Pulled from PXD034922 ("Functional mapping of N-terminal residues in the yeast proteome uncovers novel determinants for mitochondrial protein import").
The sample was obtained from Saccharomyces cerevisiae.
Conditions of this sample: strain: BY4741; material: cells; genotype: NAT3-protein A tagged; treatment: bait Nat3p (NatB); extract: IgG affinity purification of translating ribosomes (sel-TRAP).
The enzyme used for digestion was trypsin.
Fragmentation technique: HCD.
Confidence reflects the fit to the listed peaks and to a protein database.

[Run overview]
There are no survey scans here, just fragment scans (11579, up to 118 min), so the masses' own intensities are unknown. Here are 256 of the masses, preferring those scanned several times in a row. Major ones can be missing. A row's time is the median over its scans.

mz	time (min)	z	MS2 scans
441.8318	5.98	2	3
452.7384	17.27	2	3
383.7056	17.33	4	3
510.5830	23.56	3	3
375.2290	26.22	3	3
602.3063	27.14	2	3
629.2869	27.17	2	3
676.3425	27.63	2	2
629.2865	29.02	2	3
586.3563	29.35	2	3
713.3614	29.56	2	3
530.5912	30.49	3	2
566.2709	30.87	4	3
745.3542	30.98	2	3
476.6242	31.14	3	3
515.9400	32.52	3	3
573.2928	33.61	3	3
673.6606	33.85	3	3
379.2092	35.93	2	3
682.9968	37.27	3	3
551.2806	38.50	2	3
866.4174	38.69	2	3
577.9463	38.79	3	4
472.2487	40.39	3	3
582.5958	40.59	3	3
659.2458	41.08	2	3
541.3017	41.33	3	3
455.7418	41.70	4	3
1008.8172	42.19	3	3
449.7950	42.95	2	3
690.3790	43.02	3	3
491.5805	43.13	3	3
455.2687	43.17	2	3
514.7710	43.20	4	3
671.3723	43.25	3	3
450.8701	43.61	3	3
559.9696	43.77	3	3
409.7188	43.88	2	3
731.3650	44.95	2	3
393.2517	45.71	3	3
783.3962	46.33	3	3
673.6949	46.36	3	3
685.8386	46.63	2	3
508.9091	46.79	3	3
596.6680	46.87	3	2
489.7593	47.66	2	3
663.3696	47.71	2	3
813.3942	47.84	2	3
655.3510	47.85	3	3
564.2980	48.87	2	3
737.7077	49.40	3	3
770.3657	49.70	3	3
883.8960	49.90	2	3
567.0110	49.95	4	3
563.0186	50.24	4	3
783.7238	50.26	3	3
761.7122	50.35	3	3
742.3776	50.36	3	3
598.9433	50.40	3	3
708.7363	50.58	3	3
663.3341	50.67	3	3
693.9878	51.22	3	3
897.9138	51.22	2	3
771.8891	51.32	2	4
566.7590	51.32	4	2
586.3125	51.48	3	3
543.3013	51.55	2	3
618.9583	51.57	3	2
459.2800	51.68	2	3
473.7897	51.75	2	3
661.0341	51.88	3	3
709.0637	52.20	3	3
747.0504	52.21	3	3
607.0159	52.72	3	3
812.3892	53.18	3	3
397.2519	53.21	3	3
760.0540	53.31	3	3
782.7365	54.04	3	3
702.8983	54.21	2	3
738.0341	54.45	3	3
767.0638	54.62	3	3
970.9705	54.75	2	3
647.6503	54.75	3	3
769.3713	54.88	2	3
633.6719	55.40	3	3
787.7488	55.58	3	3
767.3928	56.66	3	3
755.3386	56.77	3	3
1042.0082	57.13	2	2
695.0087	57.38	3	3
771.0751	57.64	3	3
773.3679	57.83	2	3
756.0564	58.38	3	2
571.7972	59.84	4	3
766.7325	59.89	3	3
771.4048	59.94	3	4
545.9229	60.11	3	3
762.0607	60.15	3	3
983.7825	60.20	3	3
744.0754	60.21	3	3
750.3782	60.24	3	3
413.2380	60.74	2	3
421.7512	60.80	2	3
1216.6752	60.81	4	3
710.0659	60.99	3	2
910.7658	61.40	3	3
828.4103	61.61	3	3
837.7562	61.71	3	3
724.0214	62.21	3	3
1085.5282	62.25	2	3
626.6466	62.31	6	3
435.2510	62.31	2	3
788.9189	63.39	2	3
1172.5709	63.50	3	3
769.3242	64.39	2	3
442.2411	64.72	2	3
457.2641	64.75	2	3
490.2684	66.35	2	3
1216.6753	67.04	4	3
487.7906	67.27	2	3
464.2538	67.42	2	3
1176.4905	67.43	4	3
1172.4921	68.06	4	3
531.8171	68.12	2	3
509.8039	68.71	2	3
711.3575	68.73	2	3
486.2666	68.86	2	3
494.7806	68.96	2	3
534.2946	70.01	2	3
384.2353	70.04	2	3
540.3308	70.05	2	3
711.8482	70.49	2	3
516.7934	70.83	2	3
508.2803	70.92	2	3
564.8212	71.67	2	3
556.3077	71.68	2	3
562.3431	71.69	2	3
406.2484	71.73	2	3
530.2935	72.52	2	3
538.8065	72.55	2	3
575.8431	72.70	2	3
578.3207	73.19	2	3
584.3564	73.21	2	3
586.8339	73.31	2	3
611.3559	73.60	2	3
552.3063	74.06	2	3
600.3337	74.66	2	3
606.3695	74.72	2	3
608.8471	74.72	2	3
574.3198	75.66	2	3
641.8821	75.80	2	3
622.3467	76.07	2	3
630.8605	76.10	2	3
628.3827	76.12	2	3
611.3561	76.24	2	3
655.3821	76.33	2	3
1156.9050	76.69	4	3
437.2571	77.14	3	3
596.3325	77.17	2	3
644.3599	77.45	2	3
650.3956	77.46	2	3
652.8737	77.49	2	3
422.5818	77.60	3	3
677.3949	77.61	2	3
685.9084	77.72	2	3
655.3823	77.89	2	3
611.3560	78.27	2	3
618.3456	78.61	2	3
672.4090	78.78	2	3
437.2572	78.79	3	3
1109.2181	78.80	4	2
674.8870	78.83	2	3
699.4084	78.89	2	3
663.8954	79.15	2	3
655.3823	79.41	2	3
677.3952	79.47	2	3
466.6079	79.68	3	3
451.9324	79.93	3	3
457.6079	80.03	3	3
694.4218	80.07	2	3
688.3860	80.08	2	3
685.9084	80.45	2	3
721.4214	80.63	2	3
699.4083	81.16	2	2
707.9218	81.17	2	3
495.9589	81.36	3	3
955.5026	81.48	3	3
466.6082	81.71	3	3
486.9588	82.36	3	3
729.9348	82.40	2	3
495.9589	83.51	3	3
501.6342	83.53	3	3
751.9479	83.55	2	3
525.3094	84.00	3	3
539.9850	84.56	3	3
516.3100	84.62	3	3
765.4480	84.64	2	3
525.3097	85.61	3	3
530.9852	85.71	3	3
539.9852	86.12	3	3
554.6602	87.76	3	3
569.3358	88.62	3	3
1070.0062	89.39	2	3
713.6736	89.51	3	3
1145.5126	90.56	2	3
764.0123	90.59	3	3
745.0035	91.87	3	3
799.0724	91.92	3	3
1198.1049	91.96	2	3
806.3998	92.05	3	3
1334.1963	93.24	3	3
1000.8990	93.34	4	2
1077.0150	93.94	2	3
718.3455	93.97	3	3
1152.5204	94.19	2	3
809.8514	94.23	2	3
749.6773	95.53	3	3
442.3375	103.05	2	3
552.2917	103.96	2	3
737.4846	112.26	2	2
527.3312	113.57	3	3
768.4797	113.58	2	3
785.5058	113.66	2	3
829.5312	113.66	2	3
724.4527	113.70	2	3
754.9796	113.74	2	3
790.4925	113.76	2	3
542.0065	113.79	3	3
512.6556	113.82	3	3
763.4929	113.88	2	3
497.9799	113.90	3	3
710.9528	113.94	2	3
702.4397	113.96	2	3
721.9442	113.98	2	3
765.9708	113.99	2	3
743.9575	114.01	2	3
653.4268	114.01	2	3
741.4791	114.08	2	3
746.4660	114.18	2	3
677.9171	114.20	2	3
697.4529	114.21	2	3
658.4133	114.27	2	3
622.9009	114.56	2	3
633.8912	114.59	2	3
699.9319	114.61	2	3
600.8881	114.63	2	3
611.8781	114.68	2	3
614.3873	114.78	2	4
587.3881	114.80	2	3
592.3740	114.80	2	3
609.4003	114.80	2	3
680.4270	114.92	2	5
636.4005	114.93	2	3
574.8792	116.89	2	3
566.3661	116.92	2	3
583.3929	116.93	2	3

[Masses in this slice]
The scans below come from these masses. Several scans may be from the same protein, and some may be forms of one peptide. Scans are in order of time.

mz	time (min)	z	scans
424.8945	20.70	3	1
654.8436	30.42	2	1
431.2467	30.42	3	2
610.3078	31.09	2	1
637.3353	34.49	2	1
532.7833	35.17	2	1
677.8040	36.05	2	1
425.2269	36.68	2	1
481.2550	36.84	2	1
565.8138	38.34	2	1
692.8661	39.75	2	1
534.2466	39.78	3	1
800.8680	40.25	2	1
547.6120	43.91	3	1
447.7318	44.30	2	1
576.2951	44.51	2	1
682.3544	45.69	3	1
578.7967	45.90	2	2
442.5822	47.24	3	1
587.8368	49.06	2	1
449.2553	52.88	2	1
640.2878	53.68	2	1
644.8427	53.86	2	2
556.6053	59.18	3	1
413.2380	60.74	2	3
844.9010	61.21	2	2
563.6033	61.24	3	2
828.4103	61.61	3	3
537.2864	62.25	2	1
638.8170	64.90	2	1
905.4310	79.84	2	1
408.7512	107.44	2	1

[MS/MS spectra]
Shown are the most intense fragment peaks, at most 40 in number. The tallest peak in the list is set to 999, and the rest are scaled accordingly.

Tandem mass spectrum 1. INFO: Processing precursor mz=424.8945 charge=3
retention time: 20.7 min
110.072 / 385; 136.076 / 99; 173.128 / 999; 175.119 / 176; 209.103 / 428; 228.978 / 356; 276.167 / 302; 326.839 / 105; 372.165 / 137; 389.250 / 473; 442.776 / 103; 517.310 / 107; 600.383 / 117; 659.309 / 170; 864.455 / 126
Call: EFPERPGALTR
Posterior probability: 0.99
From: Threonine dehydratase, mitochondrial (ILV1, P00927)
Fragment annotation: y1+ = 175.119 | y2+ = 276.167 | y3+ = 389.250 | y5+ = 517.310 | b5+ = 659.309

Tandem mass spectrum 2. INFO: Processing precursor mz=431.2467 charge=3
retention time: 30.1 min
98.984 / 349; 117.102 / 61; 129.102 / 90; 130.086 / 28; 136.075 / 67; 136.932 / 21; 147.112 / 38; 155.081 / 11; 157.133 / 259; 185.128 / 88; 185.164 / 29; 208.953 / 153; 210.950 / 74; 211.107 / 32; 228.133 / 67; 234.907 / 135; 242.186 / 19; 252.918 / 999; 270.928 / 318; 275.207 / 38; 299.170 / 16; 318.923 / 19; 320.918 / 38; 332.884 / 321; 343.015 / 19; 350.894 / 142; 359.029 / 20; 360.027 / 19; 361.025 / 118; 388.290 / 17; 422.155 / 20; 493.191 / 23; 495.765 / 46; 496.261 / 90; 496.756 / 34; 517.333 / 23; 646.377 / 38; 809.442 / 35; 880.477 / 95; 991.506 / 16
Call: ALVQAYEELKK
Posterior probability: 0.99
From: N-terminal acetyltransferase B complex subunit MDM20 (MDM20, Q12387)
Fragment annotation: y1-H2O+ = 129.102 | y1-NH3+ = 130.086 | imm(Y) = 136.075 | y1+ = 147.112 | a2+ = 157.133 | b2+ = 185.128 | y2+ = 275.207 | VQA internal = 299.170 | y3+ = 388.290 | YEE internal = 422.155 | AYEE internal = 493.191 | y8-H2O++ = 495.765 | y8-NH3++ = 496.261 | y4+ = 517.333 | y5+ = 646.377 | y6+ = 809.442 | y7+ = 880.477 | y8-NH3+ = 991.506

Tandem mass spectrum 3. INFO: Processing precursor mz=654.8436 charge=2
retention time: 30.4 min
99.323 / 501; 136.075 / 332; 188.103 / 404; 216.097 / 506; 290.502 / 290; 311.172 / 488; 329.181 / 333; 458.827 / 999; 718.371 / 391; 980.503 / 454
Call: NTLYVSQLNEK
Posterior probability: 0.90
From: U2 small nuclear ribonucleoprotein B'' (MSL1, P40567)
Fragment annotation: imm(Y) = 136.075 | a2+ = 188.103 | b2+ = 216.097 | b3-H2O+ = 311.172 | b3+ = 329.181 | y6+ = 718.371 | y8+ = 980.503

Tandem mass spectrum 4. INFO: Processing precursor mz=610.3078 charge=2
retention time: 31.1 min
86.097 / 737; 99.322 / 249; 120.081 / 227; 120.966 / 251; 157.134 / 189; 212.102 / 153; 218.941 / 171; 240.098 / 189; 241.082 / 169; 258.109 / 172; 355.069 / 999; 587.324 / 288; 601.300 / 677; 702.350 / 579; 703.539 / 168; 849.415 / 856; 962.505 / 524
Call: QEIFDANVQR
Posterior probability: 0.90
From: Large ribosomal subunit protein eL13B (RPL13B, P40212) (or a close relative)
Fragment annotation: imm(L/I) = 86.097 | imm(F) = 120.081 | b2-H2O+ = 240.098 | b2-NH3+ = 241.082 | b2+ = 258.109 | y5+ = 587.324 | prec-H2O++ = 601.300 | y6+ = 702.350 | y7+ = 849.415 | y8+ = 962.505

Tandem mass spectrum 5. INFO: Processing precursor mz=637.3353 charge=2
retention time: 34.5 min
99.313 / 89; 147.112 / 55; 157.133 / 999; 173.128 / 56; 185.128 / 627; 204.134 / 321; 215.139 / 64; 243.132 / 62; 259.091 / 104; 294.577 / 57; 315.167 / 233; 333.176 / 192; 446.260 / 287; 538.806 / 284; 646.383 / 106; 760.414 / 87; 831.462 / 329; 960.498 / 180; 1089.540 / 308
Call: ALEEANSIIEGK
Posterior probability: 0.99
From: Nucleolar protein 58 (NOP58, Q12499)
Fragment annotation: y1+ = 147.112 | a2+ = 157.133 | b2+ = 185.128 | y2+ = 204.134 | LE-CO internal = 215.139 | LE internal = 243.132 | EE internal = 259.091 | y3-H2O+ = 315.167 | y3+ = 333.176 | y4+ = 446.260 | y6+ = 646.383 | y7+ = 760.414 | y8+ = 831.462 | y9+ = 960.498 | y10+ = 1089.540

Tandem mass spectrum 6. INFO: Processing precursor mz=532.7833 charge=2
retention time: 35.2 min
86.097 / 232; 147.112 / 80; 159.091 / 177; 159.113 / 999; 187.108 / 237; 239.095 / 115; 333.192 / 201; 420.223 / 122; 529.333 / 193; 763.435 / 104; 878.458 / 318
Call: SVDSFPATLK
Posterior probability: 0.90
From: a variant or close relative of Protein SST2 (SST2, P11972)
Fragment annotation: imm(L/I) = 86.097 | y1+ = 147.112 | a2+ = 159.113 | b2+ = 187.108 | y5+ = 529.333 | y7+ = 763.435 | y8+ = 878.458

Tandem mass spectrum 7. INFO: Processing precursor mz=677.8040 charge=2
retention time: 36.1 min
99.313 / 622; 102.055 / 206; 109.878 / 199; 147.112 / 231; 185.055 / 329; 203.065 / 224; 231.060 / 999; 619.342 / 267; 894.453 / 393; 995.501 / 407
Call: DDETSSTLEVMK
Posterior probability: 0.90
From: Ribosomal RNA-processing protein 14 (RRP14, P36080)
Fragment annotation: imm(E) = 102.055 | y1+ = 147.112 | a2+ = 203.065 | b2+ = 231.060 | y5+ = 619.342 | y8+ = 894.453 | y9+ = 995.501

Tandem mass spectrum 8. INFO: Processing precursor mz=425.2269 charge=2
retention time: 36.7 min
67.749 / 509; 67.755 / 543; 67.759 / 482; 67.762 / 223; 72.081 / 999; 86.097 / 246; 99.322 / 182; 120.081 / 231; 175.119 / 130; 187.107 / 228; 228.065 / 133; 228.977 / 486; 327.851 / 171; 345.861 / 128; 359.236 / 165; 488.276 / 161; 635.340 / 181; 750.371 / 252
Call: VDFEALR
Posterior probability: 0.99
From: E3 ubiquitin-protein ligase BRE1 (BRE1, Q07457)
Fragment annotation: imm(V) = 72.081 | imm(L/I) = 86.097 | imm(F) = 120.081 | y1+ = 175.119 | a2+ = 187.107 | y3+ = 359.236 | y4+ = 488.276 | y5+ = 635.340 | y6+ = 750.371

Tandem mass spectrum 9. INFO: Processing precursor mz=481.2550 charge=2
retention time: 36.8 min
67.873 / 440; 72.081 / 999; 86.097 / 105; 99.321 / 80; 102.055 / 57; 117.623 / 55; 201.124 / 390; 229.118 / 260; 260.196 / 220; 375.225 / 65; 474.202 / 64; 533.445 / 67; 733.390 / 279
Call: VEMNLDLK
Posterior probability: 0.98
From: ATP-dependent RNA helicase DBP10 (DBP10, Q12389)
Fragment annotation: imm(V) = 72.081 | imm(L/I) = 86.097 | imm(E) = 102.055 | a2+ = 201.124 | b2+ = 229.118 | y2+ = 260.196 | y3+ = 375.225 | b4+ = 474.202 | y6+ = 733.390

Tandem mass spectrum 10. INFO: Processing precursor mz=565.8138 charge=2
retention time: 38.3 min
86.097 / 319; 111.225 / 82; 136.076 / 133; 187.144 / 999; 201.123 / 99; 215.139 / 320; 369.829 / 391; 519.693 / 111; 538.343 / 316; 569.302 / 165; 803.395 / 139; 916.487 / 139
Call: TILSFPNNPK
Posterior probability: 0.90
From: Pre-mRNA-splicing factor RSE1 (RSE1, Q04693)
Fragment annotation: imm(L/I) = 86.097 | a2+ = 187.144 | LS internal = 201.123 | b2+ = 215.139 | y5+ = 569.302 | y7+ = 803.395 | y8+ = 916.487

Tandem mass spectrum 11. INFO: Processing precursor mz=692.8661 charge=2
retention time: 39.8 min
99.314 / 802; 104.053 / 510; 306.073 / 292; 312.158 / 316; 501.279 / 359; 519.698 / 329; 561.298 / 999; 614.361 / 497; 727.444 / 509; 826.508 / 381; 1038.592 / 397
Call: MTNPDVIIATPGR
Posterior probability: 0.90
From: ATP-dependent RNA helicase DBP10 (DBP10, Q12389)
Fragment annotation: imm(M) = 104.053 | y5+ = 501.279 | y6+ = 614.361 | y7+ = 727.444 | y8+ = 826.508 | y10+ = 1038.592

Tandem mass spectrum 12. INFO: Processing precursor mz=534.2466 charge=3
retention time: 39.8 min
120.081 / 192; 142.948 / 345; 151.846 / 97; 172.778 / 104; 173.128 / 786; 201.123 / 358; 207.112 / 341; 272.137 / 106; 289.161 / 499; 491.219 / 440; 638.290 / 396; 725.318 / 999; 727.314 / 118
Call: SLEMTQSVSFSDNR
Posterior probability: 0.90
From: N-terminal acetyltransferase B complex subunit MDM20 (MDM20, Q12387)
Fragment annotation: imm(F) = 120.081 | a2+ = 173.128 | b2+ = 201.123 | y2-NH3+ = 272.137 | y2+ = 289.161 | y4+ = 491.219 | y5+ = 638.290 | y6+ = 725.318

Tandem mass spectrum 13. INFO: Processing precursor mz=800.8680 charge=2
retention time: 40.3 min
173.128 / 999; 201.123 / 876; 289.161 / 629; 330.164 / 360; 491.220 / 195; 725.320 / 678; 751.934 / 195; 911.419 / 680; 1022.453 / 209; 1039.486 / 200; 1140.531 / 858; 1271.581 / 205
The same neutral mass as scan 12, in a different charge state and at about the same time. Recurring here: that scan's b2+, y2+, y4+ and y6+.
Call: SLEMTQSVSFSDNR
Posterior probability: 0.99
From: N-terminal acetyltransferase B complex subunit MDM20 (MDM20, Q12387)
Fragment annotation: a2+ = 173.128 | b2+ = 201.123 | y2+ = 289.161 | b3+ = 330.164 | y4+ = 491.220 | y6+ = 725.320 | y8+ = 911.419 | y9-NH3+ = 1022.453 | y9+ = 1039.486 | y10+ = 1140.531

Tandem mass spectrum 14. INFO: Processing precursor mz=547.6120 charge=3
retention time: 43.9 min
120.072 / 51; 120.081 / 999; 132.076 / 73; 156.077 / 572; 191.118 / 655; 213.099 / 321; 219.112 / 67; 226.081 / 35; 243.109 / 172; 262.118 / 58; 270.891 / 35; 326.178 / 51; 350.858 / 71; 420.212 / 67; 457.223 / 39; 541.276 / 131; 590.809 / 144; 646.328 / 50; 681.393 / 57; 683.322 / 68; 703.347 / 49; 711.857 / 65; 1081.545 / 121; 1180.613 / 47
Call: AFNQVEIRPEMLGH
Posterior probability: 0.99
From: Small ribosomal subunit protein uS19 (RPS15, Q01855)
Fragment annotation: imm(F) = 120.081 | y1+ = 156.077 | a2+ = 191.118 | y2+ = 213.099 | b2+ = 219.112 | NQ internal = 243.109 | FN internal = 262.118 | y3+ = 326.178 | y7++ = 420.212 | y4+ = 457.223 | y9++ = 541.276 | y10++ = 590.809 | y11-NH3++ = 646.328 | y6+ = 683.322 | y12-NH3++ = 703.347 | y12++ = 711.857 | y9+ = 1081.545 | y10+ = 1180.613

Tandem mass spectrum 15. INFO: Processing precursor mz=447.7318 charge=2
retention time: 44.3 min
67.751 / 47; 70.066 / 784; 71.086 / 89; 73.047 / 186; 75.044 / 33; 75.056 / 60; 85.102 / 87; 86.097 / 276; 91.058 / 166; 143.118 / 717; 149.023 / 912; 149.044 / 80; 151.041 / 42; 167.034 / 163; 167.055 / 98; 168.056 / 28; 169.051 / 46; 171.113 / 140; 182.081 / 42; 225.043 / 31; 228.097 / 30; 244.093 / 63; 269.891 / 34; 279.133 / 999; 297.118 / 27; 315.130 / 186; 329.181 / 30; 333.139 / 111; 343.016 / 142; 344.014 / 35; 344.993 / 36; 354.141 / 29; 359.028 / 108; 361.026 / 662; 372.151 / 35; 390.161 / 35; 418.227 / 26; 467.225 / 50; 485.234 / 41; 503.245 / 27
Call: GISSSAIPY
Posterior probability: 0.98
From: Small ribosomal subunit protein uS15 (RPS13, P05756)
Fragment annotation: imm(P) = 70.066 | imm(L/I) = 86.097 | a2+ = 143.118 | b2+ = 171.113 | y1+ = 182.081 | y2+ = 279.133 | SSSA internal = 333.139 | b6-H2O+ = 485.234 | b6+ = 503.245

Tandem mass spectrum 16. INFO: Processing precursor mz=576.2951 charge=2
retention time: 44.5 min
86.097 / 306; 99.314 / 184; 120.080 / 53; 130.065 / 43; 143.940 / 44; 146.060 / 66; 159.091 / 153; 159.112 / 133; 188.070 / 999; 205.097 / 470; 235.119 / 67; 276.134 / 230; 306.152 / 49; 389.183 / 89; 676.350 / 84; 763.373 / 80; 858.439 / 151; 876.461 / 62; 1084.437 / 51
Call: AAEPHAVSLAW
Posterior probability: 0.90
From: Small ribosomal subunit protein RACK1 (ASC1, P38011)
Fragment annotation: imm(L/I) = 86.097 | imm(W) = 159.091 | y1+ = 205.097 | PH internal = 235.119 | y2+ = 276.134 | b8+ = 763.373 | b9-H2O+ = 858.439 | b9+ = 876.461

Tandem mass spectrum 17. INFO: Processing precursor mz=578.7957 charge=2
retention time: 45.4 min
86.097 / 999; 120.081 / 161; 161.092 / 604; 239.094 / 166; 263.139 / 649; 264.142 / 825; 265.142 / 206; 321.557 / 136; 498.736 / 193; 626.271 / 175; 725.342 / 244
Call: APEAEQVLSAAA
Posterior probability: 0.85
Next best: something else - 0.15
From: Large ribosomal subunit protein eL13B (RPL13B, P40212) (or a close relative)
Fragment annotation: imm(L/I) = 86.097 | y2+ = 161.092 | b6+ = 626.271 | b7+ = 725.342

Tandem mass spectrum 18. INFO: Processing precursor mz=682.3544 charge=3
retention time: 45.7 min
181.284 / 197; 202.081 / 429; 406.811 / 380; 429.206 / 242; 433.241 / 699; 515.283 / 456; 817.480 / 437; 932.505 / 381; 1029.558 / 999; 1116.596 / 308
Call: NSNINTLTASPDGTLIASAGK
Posterior probability: 0.90
From: Small ribosomal subunit protein RACK1 (ASC1, P38011)
Fragment annotation: b2+ = 202.081 | b4+ = 429.206 | y5+ = 433.241 | y11++ = 515.283 | y9+ = 817.480 | y10+ = 932.505 | y11+ = 1029.558 | y12+ = 1116.596

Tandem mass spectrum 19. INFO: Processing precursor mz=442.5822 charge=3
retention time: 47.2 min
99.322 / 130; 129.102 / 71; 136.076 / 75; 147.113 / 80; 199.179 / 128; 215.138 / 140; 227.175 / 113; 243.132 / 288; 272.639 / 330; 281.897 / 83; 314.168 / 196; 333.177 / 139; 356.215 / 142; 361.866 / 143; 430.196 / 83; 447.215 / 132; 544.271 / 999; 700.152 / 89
Call: ELIIEALPNGEK
Posterior probability: 0.99
From: N-terminal acetyltransferase B complex subunit MDM20 (MDM20, Q12387)
Fragment annotation: y1-H2O+ = 129.102 | y1+ = 147.113 | LI-CO internal = 199.179 | a2+ = 215.138 | LI internal = 227.175 | b2+ = 243.132 | y5++ = 272.639 | IEA internal = 314.168 | y3+ = 333.177 | b3+ = 356.215 | y4-NH3+ = 430.196 | y4+ = 447.215 | y5+ = 544.271

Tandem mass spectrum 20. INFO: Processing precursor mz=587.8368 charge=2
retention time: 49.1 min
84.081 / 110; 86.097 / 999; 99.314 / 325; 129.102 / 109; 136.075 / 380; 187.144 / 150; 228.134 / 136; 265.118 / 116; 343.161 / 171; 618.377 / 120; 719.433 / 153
Call: LNDLTSTLLGK
Posterior probability: 0.90
From: Inner kinetochore subunit AME1 (AME1, P38313)
Fragment annotation: imm(K-NH3) = 84.081 | imm(L/I) = 86.097 | y1-H2O+ = 129.102 | b2+ = 228.134 | b3+ = 343.161 | y6+ = 618.377 | y7+ = 719.433

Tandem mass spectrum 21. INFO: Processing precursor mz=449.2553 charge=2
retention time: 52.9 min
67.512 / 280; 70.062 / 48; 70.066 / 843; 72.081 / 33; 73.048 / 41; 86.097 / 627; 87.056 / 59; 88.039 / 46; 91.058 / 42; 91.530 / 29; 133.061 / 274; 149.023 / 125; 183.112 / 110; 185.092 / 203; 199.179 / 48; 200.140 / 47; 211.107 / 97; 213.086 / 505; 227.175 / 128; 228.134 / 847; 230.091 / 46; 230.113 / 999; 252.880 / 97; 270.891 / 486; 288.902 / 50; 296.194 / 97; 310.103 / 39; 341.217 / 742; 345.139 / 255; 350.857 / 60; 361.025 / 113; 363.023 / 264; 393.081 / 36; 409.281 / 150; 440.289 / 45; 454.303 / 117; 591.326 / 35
Call: LNLIVDPN
Posterior probability: 0.99
From: RNA annealing protein YRA1 (YRA1, Q12159)
Fragment annotation: imm(P) = 70.066 | imm(V) = 72.081 | imm(L/I) = 86.097 | imm(N) = 87.056 | imm(D) = 88.039 | y1+ = 133.061 | LI-CO internal = 199.179 | a2+ = 200.140 | b2-NH3+ = 211.107 | y2-NH3+ = 213.086 | LI internal = 227.175 | b2+ = 228.134 | y2+ = 230.113 | b3+ = 341.217 | y3+ = 345.139 | NLIV internal = 440.289 | b4+ = 454.303

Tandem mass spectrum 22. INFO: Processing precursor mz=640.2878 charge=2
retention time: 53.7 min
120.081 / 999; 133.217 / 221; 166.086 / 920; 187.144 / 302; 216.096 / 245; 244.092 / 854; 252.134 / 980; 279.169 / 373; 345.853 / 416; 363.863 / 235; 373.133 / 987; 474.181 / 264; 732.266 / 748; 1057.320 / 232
Call: NEETEEPATIF
Posterior probability: 0.99
From: Nuclear localization sequence-binding protein (NSR1, P27476)
Fragment annotation: imm(F) = 120.081 | y1+ = 166.086 | a2+ = 216.096 | b2+ = 244.092 | y2+ = 279.169 | b3+ = 373.133 | b4+ = 474.181 | b6+ = 732.266

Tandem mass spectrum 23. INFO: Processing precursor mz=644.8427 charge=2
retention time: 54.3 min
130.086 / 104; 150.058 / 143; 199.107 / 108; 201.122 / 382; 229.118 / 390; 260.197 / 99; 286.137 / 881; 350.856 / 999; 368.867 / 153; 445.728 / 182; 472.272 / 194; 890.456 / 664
Call: DIGLPTGYPDLK
Posterior probability: 0.90
From: Cold sensitive U2 snRNA suppressor 1 (CUS1, Q02554)
Fragment annotation: y1-NH3+ = 130.086 | PT internal = 199.107 | a2+ = 201.122 | b2+ = 229.118 | y2+ = 260.197 | b3+ = 286.137 | y8++ = 445.728 | y4+ = 472.272 | y8+ = 890.456

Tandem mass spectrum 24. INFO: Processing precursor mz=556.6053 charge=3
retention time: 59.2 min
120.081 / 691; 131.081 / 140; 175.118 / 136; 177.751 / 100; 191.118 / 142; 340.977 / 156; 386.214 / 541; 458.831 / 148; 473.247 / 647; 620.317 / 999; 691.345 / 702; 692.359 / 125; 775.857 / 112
Call: SAQDEVFSLAFSPNR
Posterior probability: 0.90
From: Small ribosomal subunit protein RACK1 (ASC1, P38011)
Fragment annotation: imm(F) = 120.081 | a2+ = 131.081 | y1+ = 175.118 | y3+ = 386.214 | y4+ = 473.247 | y5+ = 620.317 | y6+ = 691.345

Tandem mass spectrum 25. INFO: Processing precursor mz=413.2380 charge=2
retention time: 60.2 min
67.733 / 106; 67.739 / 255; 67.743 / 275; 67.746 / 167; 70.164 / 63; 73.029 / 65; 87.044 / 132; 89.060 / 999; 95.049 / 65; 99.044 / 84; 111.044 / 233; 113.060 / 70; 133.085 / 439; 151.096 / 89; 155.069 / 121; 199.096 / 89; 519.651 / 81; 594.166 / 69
Call: not identified

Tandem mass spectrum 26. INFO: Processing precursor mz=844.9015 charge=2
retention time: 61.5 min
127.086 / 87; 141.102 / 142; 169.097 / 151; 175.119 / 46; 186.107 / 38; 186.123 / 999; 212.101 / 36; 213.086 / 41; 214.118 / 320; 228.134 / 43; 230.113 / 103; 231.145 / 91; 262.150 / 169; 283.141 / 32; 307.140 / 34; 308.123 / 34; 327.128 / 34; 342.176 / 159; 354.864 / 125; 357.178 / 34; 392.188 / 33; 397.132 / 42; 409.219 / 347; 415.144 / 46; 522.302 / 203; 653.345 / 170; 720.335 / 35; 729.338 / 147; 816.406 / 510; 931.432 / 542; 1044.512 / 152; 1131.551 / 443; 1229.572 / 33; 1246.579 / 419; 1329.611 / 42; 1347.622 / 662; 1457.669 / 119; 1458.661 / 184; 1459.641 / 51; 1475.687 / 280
Call: NVQTDSLDYMIFSR
Posterior probability: 0.99
From: N-terminal acetyltransferase B complex subunit MDM20 (MDM20, Q12387)
Fragment annotation: y1+ = 175.119 | a2+ = 186.123 | QT-H2O internal = 212.101 | b2+ = 214.118 | VQ internal = 228.134 | QT internal = 230.113 | y2+ = 262.150 | b3+ = 342.176 | y3-NH3+ = 392.188 | y3+ = 409.219 | y4+ = 522.302 | y5+ = 653.345 | y12-H2O++ = 729.338 | y6+ = 816.406 | y7+ = 931.432 | y8+ = 1044.512 | y9+ = 1131.551 | y10+ = 1246.579 | y11-H2O+ = 1329.611 | y11+ = 1347.622 | y12-H2O+ = 1457.669 | y12-NH3+ = 1458.661 | y12+ = 1475.687

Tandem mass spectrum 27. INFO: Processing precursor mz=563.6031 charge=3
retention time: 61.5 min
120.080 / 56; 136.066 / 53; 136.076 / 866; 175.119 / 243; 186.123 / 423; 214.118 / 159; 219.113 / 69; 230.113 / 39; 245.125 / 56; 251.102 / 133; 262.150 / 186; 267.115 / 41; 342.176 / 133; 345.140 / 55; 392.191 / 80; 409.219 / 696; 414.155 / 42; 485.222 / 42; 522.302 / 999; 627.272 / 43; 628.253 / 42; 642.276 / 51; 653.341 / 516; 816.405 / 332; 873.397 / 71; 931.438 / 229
The same neutral mass as scan 26, in a different charge state and at about the same time. Recurring here: that scan's b3+, y1+, y2+, y3+, y4+, y5+, y6+ and y7+.
Call: NVQTDSLDYMIFSR
Posterior probability: 0.99
From: N-terminal acetyltransferase B complex subunit MDM20 (MDM20, Q12387)
Fragment annotation: imm(F) = 120.080 | imm(Y) = 136.076 | y1+ = 175.119 | a2+ = 186.123 | b2+ = 214.118 | QT internal = 230.113 | y2-NH3+ = 245.125 | y2+ = 262.150 | b3+ = 342.176 | QTD internal = 345.140 | y3-NH3+ = 392.191 | y3+ = 409.219 | y4+ = 522.302 | b6-H2O+ = 627.272 | b6-NH3+ = 628.253 | y5+ = 653.341 | y6+ = 816.405 | b8+ = 873.397 | y7+ = 931.438

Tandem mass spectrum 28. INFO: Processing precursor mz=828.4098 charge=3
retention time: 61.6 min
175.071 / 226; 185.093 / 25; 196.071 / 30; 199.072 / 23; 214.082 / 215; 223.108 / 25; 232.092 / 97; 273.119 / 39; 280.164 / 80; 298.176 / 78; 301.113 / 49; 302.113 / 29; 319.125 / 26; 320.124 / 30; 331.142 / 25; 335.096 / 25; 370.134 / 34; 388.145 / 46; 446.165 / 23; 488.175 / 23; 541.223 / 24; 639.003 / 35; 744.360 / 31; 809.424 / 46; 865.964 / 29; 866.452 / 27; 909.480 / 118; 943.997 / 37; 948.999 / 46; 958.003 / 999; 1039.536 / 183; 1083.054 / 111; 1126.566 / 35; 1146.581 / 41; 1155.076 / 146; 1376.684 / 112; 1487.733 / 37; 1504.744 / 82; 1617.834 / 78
Call: SSGSSNIPQSPSVRSTSSFSNLTR
Posterior probability: 0.60
Next best: something else - 0.40
From: Kinesin-like protein KIP2 (KIP2, P28743), if the peptide is right
Fragment annotation: b2+ = 175.071 | b3-H2O+ = 214.082 | b3+ = 232.092 | b4-H2O+ = 301.113 | b4+ = 319.125 | b5-H2O+ = 388.145 | y19++ = 1039.536 | y20++ = 1083.054 | y21++ = 1126.566 | y22-NH3++ = 1146.581

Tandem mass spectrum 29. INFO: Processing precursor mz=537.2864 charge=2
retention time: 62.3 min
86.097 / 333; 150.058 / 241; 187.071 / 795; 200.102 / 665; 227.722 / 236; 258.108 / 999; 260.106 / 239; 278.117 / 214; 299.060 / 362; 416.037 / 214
Call: GEAIAVAIAQM
Posterior probability: 0.80
Next best: something else - 0.20
From: H/ACA ribonucleoprotein complex subunit CBF5 (CBF5, P33322), if the peptide is right
Fragment annotation: imm(L/I) = 86.097 | y1+ = 150.058 | b2+ = 187.071 | AQ internal = 200.102 | b3+ = 258.108 | y2-H2O+ = 260.106 | y2+ = 278.117

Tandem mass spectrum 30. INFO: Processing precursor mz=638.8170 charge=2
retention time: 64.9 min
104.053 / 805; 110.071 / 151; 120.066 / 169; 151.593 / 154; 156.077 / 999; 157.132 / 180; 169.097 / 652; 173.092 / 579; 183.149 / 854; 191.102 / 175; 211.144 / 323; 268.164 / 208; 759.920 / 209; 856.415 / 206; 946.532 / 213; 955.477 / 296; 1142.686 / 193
Call: LPAASLGDMVMAT
Posterior probability: 0.90
From: Large ribosomal subunit protein uL14A (RPL23A, P0CX41)
Fragment annotation: imm(M) = 104.053 | y1+ = 120.066 | PA internal = 169.097 | y2-H2O+ = 173.092 | a2+ = 183.149 | y2+ = 191.102 | b2+ = 211.144 | b9+ = 856.415 | b10+ = 955.477

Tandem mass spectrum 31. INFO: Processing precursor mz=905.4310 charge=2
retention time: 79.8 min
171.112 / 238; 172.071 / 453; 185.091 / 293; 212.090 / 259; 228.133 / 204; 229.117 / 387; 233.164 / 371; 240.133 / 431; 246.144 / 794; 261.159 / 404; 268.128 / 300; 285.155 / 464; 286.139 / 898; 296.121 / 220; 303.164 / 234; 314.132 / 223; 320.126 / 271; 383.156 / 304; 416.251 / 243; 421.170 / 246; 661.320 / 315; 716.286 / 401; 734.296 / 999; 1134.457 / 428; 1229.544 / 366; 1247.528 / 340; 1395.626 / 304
Call: FGDTPSEPSDTLFLGNL
Posterior probability: 0.99
From: Nuclear localization sequence-binding protein (NSR1, P27476)
Fragment annotation: LG internal = 171.112 | GN internal = 172.071 | PS internal = 185.091 | y2-H2O+ = 228.133 | y2-NH3+ = 229.117 | LF-CO internal = 233.164 | y2+ = 246.144 | LF internal = 261.159 | y3-H2O+ = 285.155 | y3-NH3+ = 286.139 | DTP-H2O internal = 296.121 | y3+ = 303.164 | DTP internal = 314.132 | b3+ = 320.126 | y4+ = 416.251 | b4+ = 421.170 | PSDTLF internal = 661.320 | b7-H2O+ = 716.286 | b7+ = 734.296 | b11+ = 1134.457 | b12-H2O+ = 1229.544 | b12+ = 1247.528

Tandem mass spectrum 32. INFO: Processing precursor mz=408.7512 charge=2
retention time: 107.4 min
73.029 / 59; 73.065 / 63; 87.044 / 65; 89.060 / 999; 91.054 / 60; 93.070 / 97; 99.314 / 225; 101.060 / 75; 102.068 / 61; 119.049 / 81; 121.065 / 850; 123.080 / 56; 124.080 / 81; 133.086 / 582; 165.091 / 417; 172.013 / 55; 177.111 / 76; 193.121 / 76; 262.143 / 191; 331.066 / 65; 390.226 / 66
Call: unknown

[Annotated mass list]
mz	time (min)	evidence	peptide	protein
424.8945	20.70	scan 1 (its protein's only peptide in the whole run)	EFPERPGALTR	ILV1 (rests on one peptide)
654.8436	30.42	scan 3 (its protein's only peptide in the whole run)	NTLYVSQLNEK	MSL1 (rests on one peptide)
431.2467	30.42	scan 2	ALVQAYEELKK	MDM20
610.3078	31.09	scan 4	QEIFDANVQR	RPL13B (or a close relative)
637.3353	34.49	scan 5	ALEEANSIIEGK	NOP58
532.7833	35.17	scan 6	SVDSFPATLK	a variant or close relative of SST2
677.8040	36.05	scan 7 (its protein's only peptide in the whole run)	DDETSSTLEVMK	RRP14 (rests on one peptide)
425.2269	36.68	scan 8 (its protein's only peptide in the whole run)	VDFEALR	BRE1 (rests on one peptide)
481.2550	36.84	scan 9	VEMNLDLK	DBP10
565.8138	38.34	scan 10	TILSFPNNPK	RSE1
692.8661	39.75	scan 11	MTNPDVIIATPGR	DBP10
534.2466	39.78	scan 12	SLEMTQSVSFSDNR	MDM20
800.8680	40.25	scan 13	SLEMTQSVSFSDNR	MDM20
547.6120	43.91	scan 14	AFNQVEIRPEMLGH	RPS15
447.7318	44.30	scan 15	GISSSAIPY	RPS13
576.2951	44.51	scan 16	AAEPHAVSLAW	ASC1
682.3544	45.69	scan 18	NSNINTLTASPDGTLIASAGK	ASC1
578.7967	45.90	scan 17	APEAEQVLSAAA	RPL13B (or a close relative)
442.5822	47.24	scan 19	ELIIEALPNGEK	MDM20
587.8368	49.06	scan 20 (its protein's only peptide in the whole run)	LNDLTSTLLGK	AME1 (rests on one peptide)
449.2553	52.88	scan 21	LNLIVDPN	YRA1
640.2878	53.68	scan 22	NEETEEPATIF	NSR1
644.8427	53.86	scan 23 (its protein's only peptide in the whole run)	DIGLPTGYPDLK	CUS1 (rests on one peptide)
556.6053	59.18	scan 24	SAQDEVFSLAFSPNR	ASC1
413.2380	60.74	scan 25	no label	-
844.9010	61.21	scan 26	NVQTDSLDYMIFSR	MDM20
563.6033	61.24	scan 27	NVQTDSLDYMIFSR	MDM20
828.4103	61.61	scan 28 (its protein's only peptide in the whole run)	SSGSSNIPQSPSVRSTSSFSNLTR (uncertain)	KIP2, if the peptide is right (rests on one peptide)
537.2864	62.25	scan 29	GEAIAVAIAQM (uncertain)	CBF5, if the peptide is right
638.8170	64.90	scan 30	LPAASLGDMVMAT	RPL23A
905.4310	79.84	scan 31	FGDTPSEPSDTLFLGNL	NSR1
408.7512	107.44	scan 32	no label	-

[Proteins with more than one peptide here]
- Scans 2, 12, 13, 19, 26 and 27: 4 peptides of N-terminal acetyltransferase B complex subunit MDM20 (MDM20, Q12387). These scans cover residues 469-482, 576-589, 625-636 and 752-762 of its 796 residues.
- Scans 4 and 17: 2 peptides of Large ribosomal subunit protein eL13B (RPL13B, P40212). These scans cover residues 106-115 and 132-143 of its 199 residues. Each could also come from a close relative.
- Scans 9 and 11: 2 peptides of ATP-dependent RNA helicase DBP10 (DBP10, Q12389). These scans cover residues 255-267 and 273-280 of its 995 residues.
- Scans 16, 18 and 24: 3 peptides of Small ribosomal subunit protein RACK1 (ASC1, P38011). These scans cover residues 196-216, 235-249 and 284-294 of its 319 residues.
- Scans 22 and 31: 2 peptides of Nuclear localization sequence-binding protein (NSR1, P27476). These scans cover residues 161-171 and 258-274 of its 414 residues.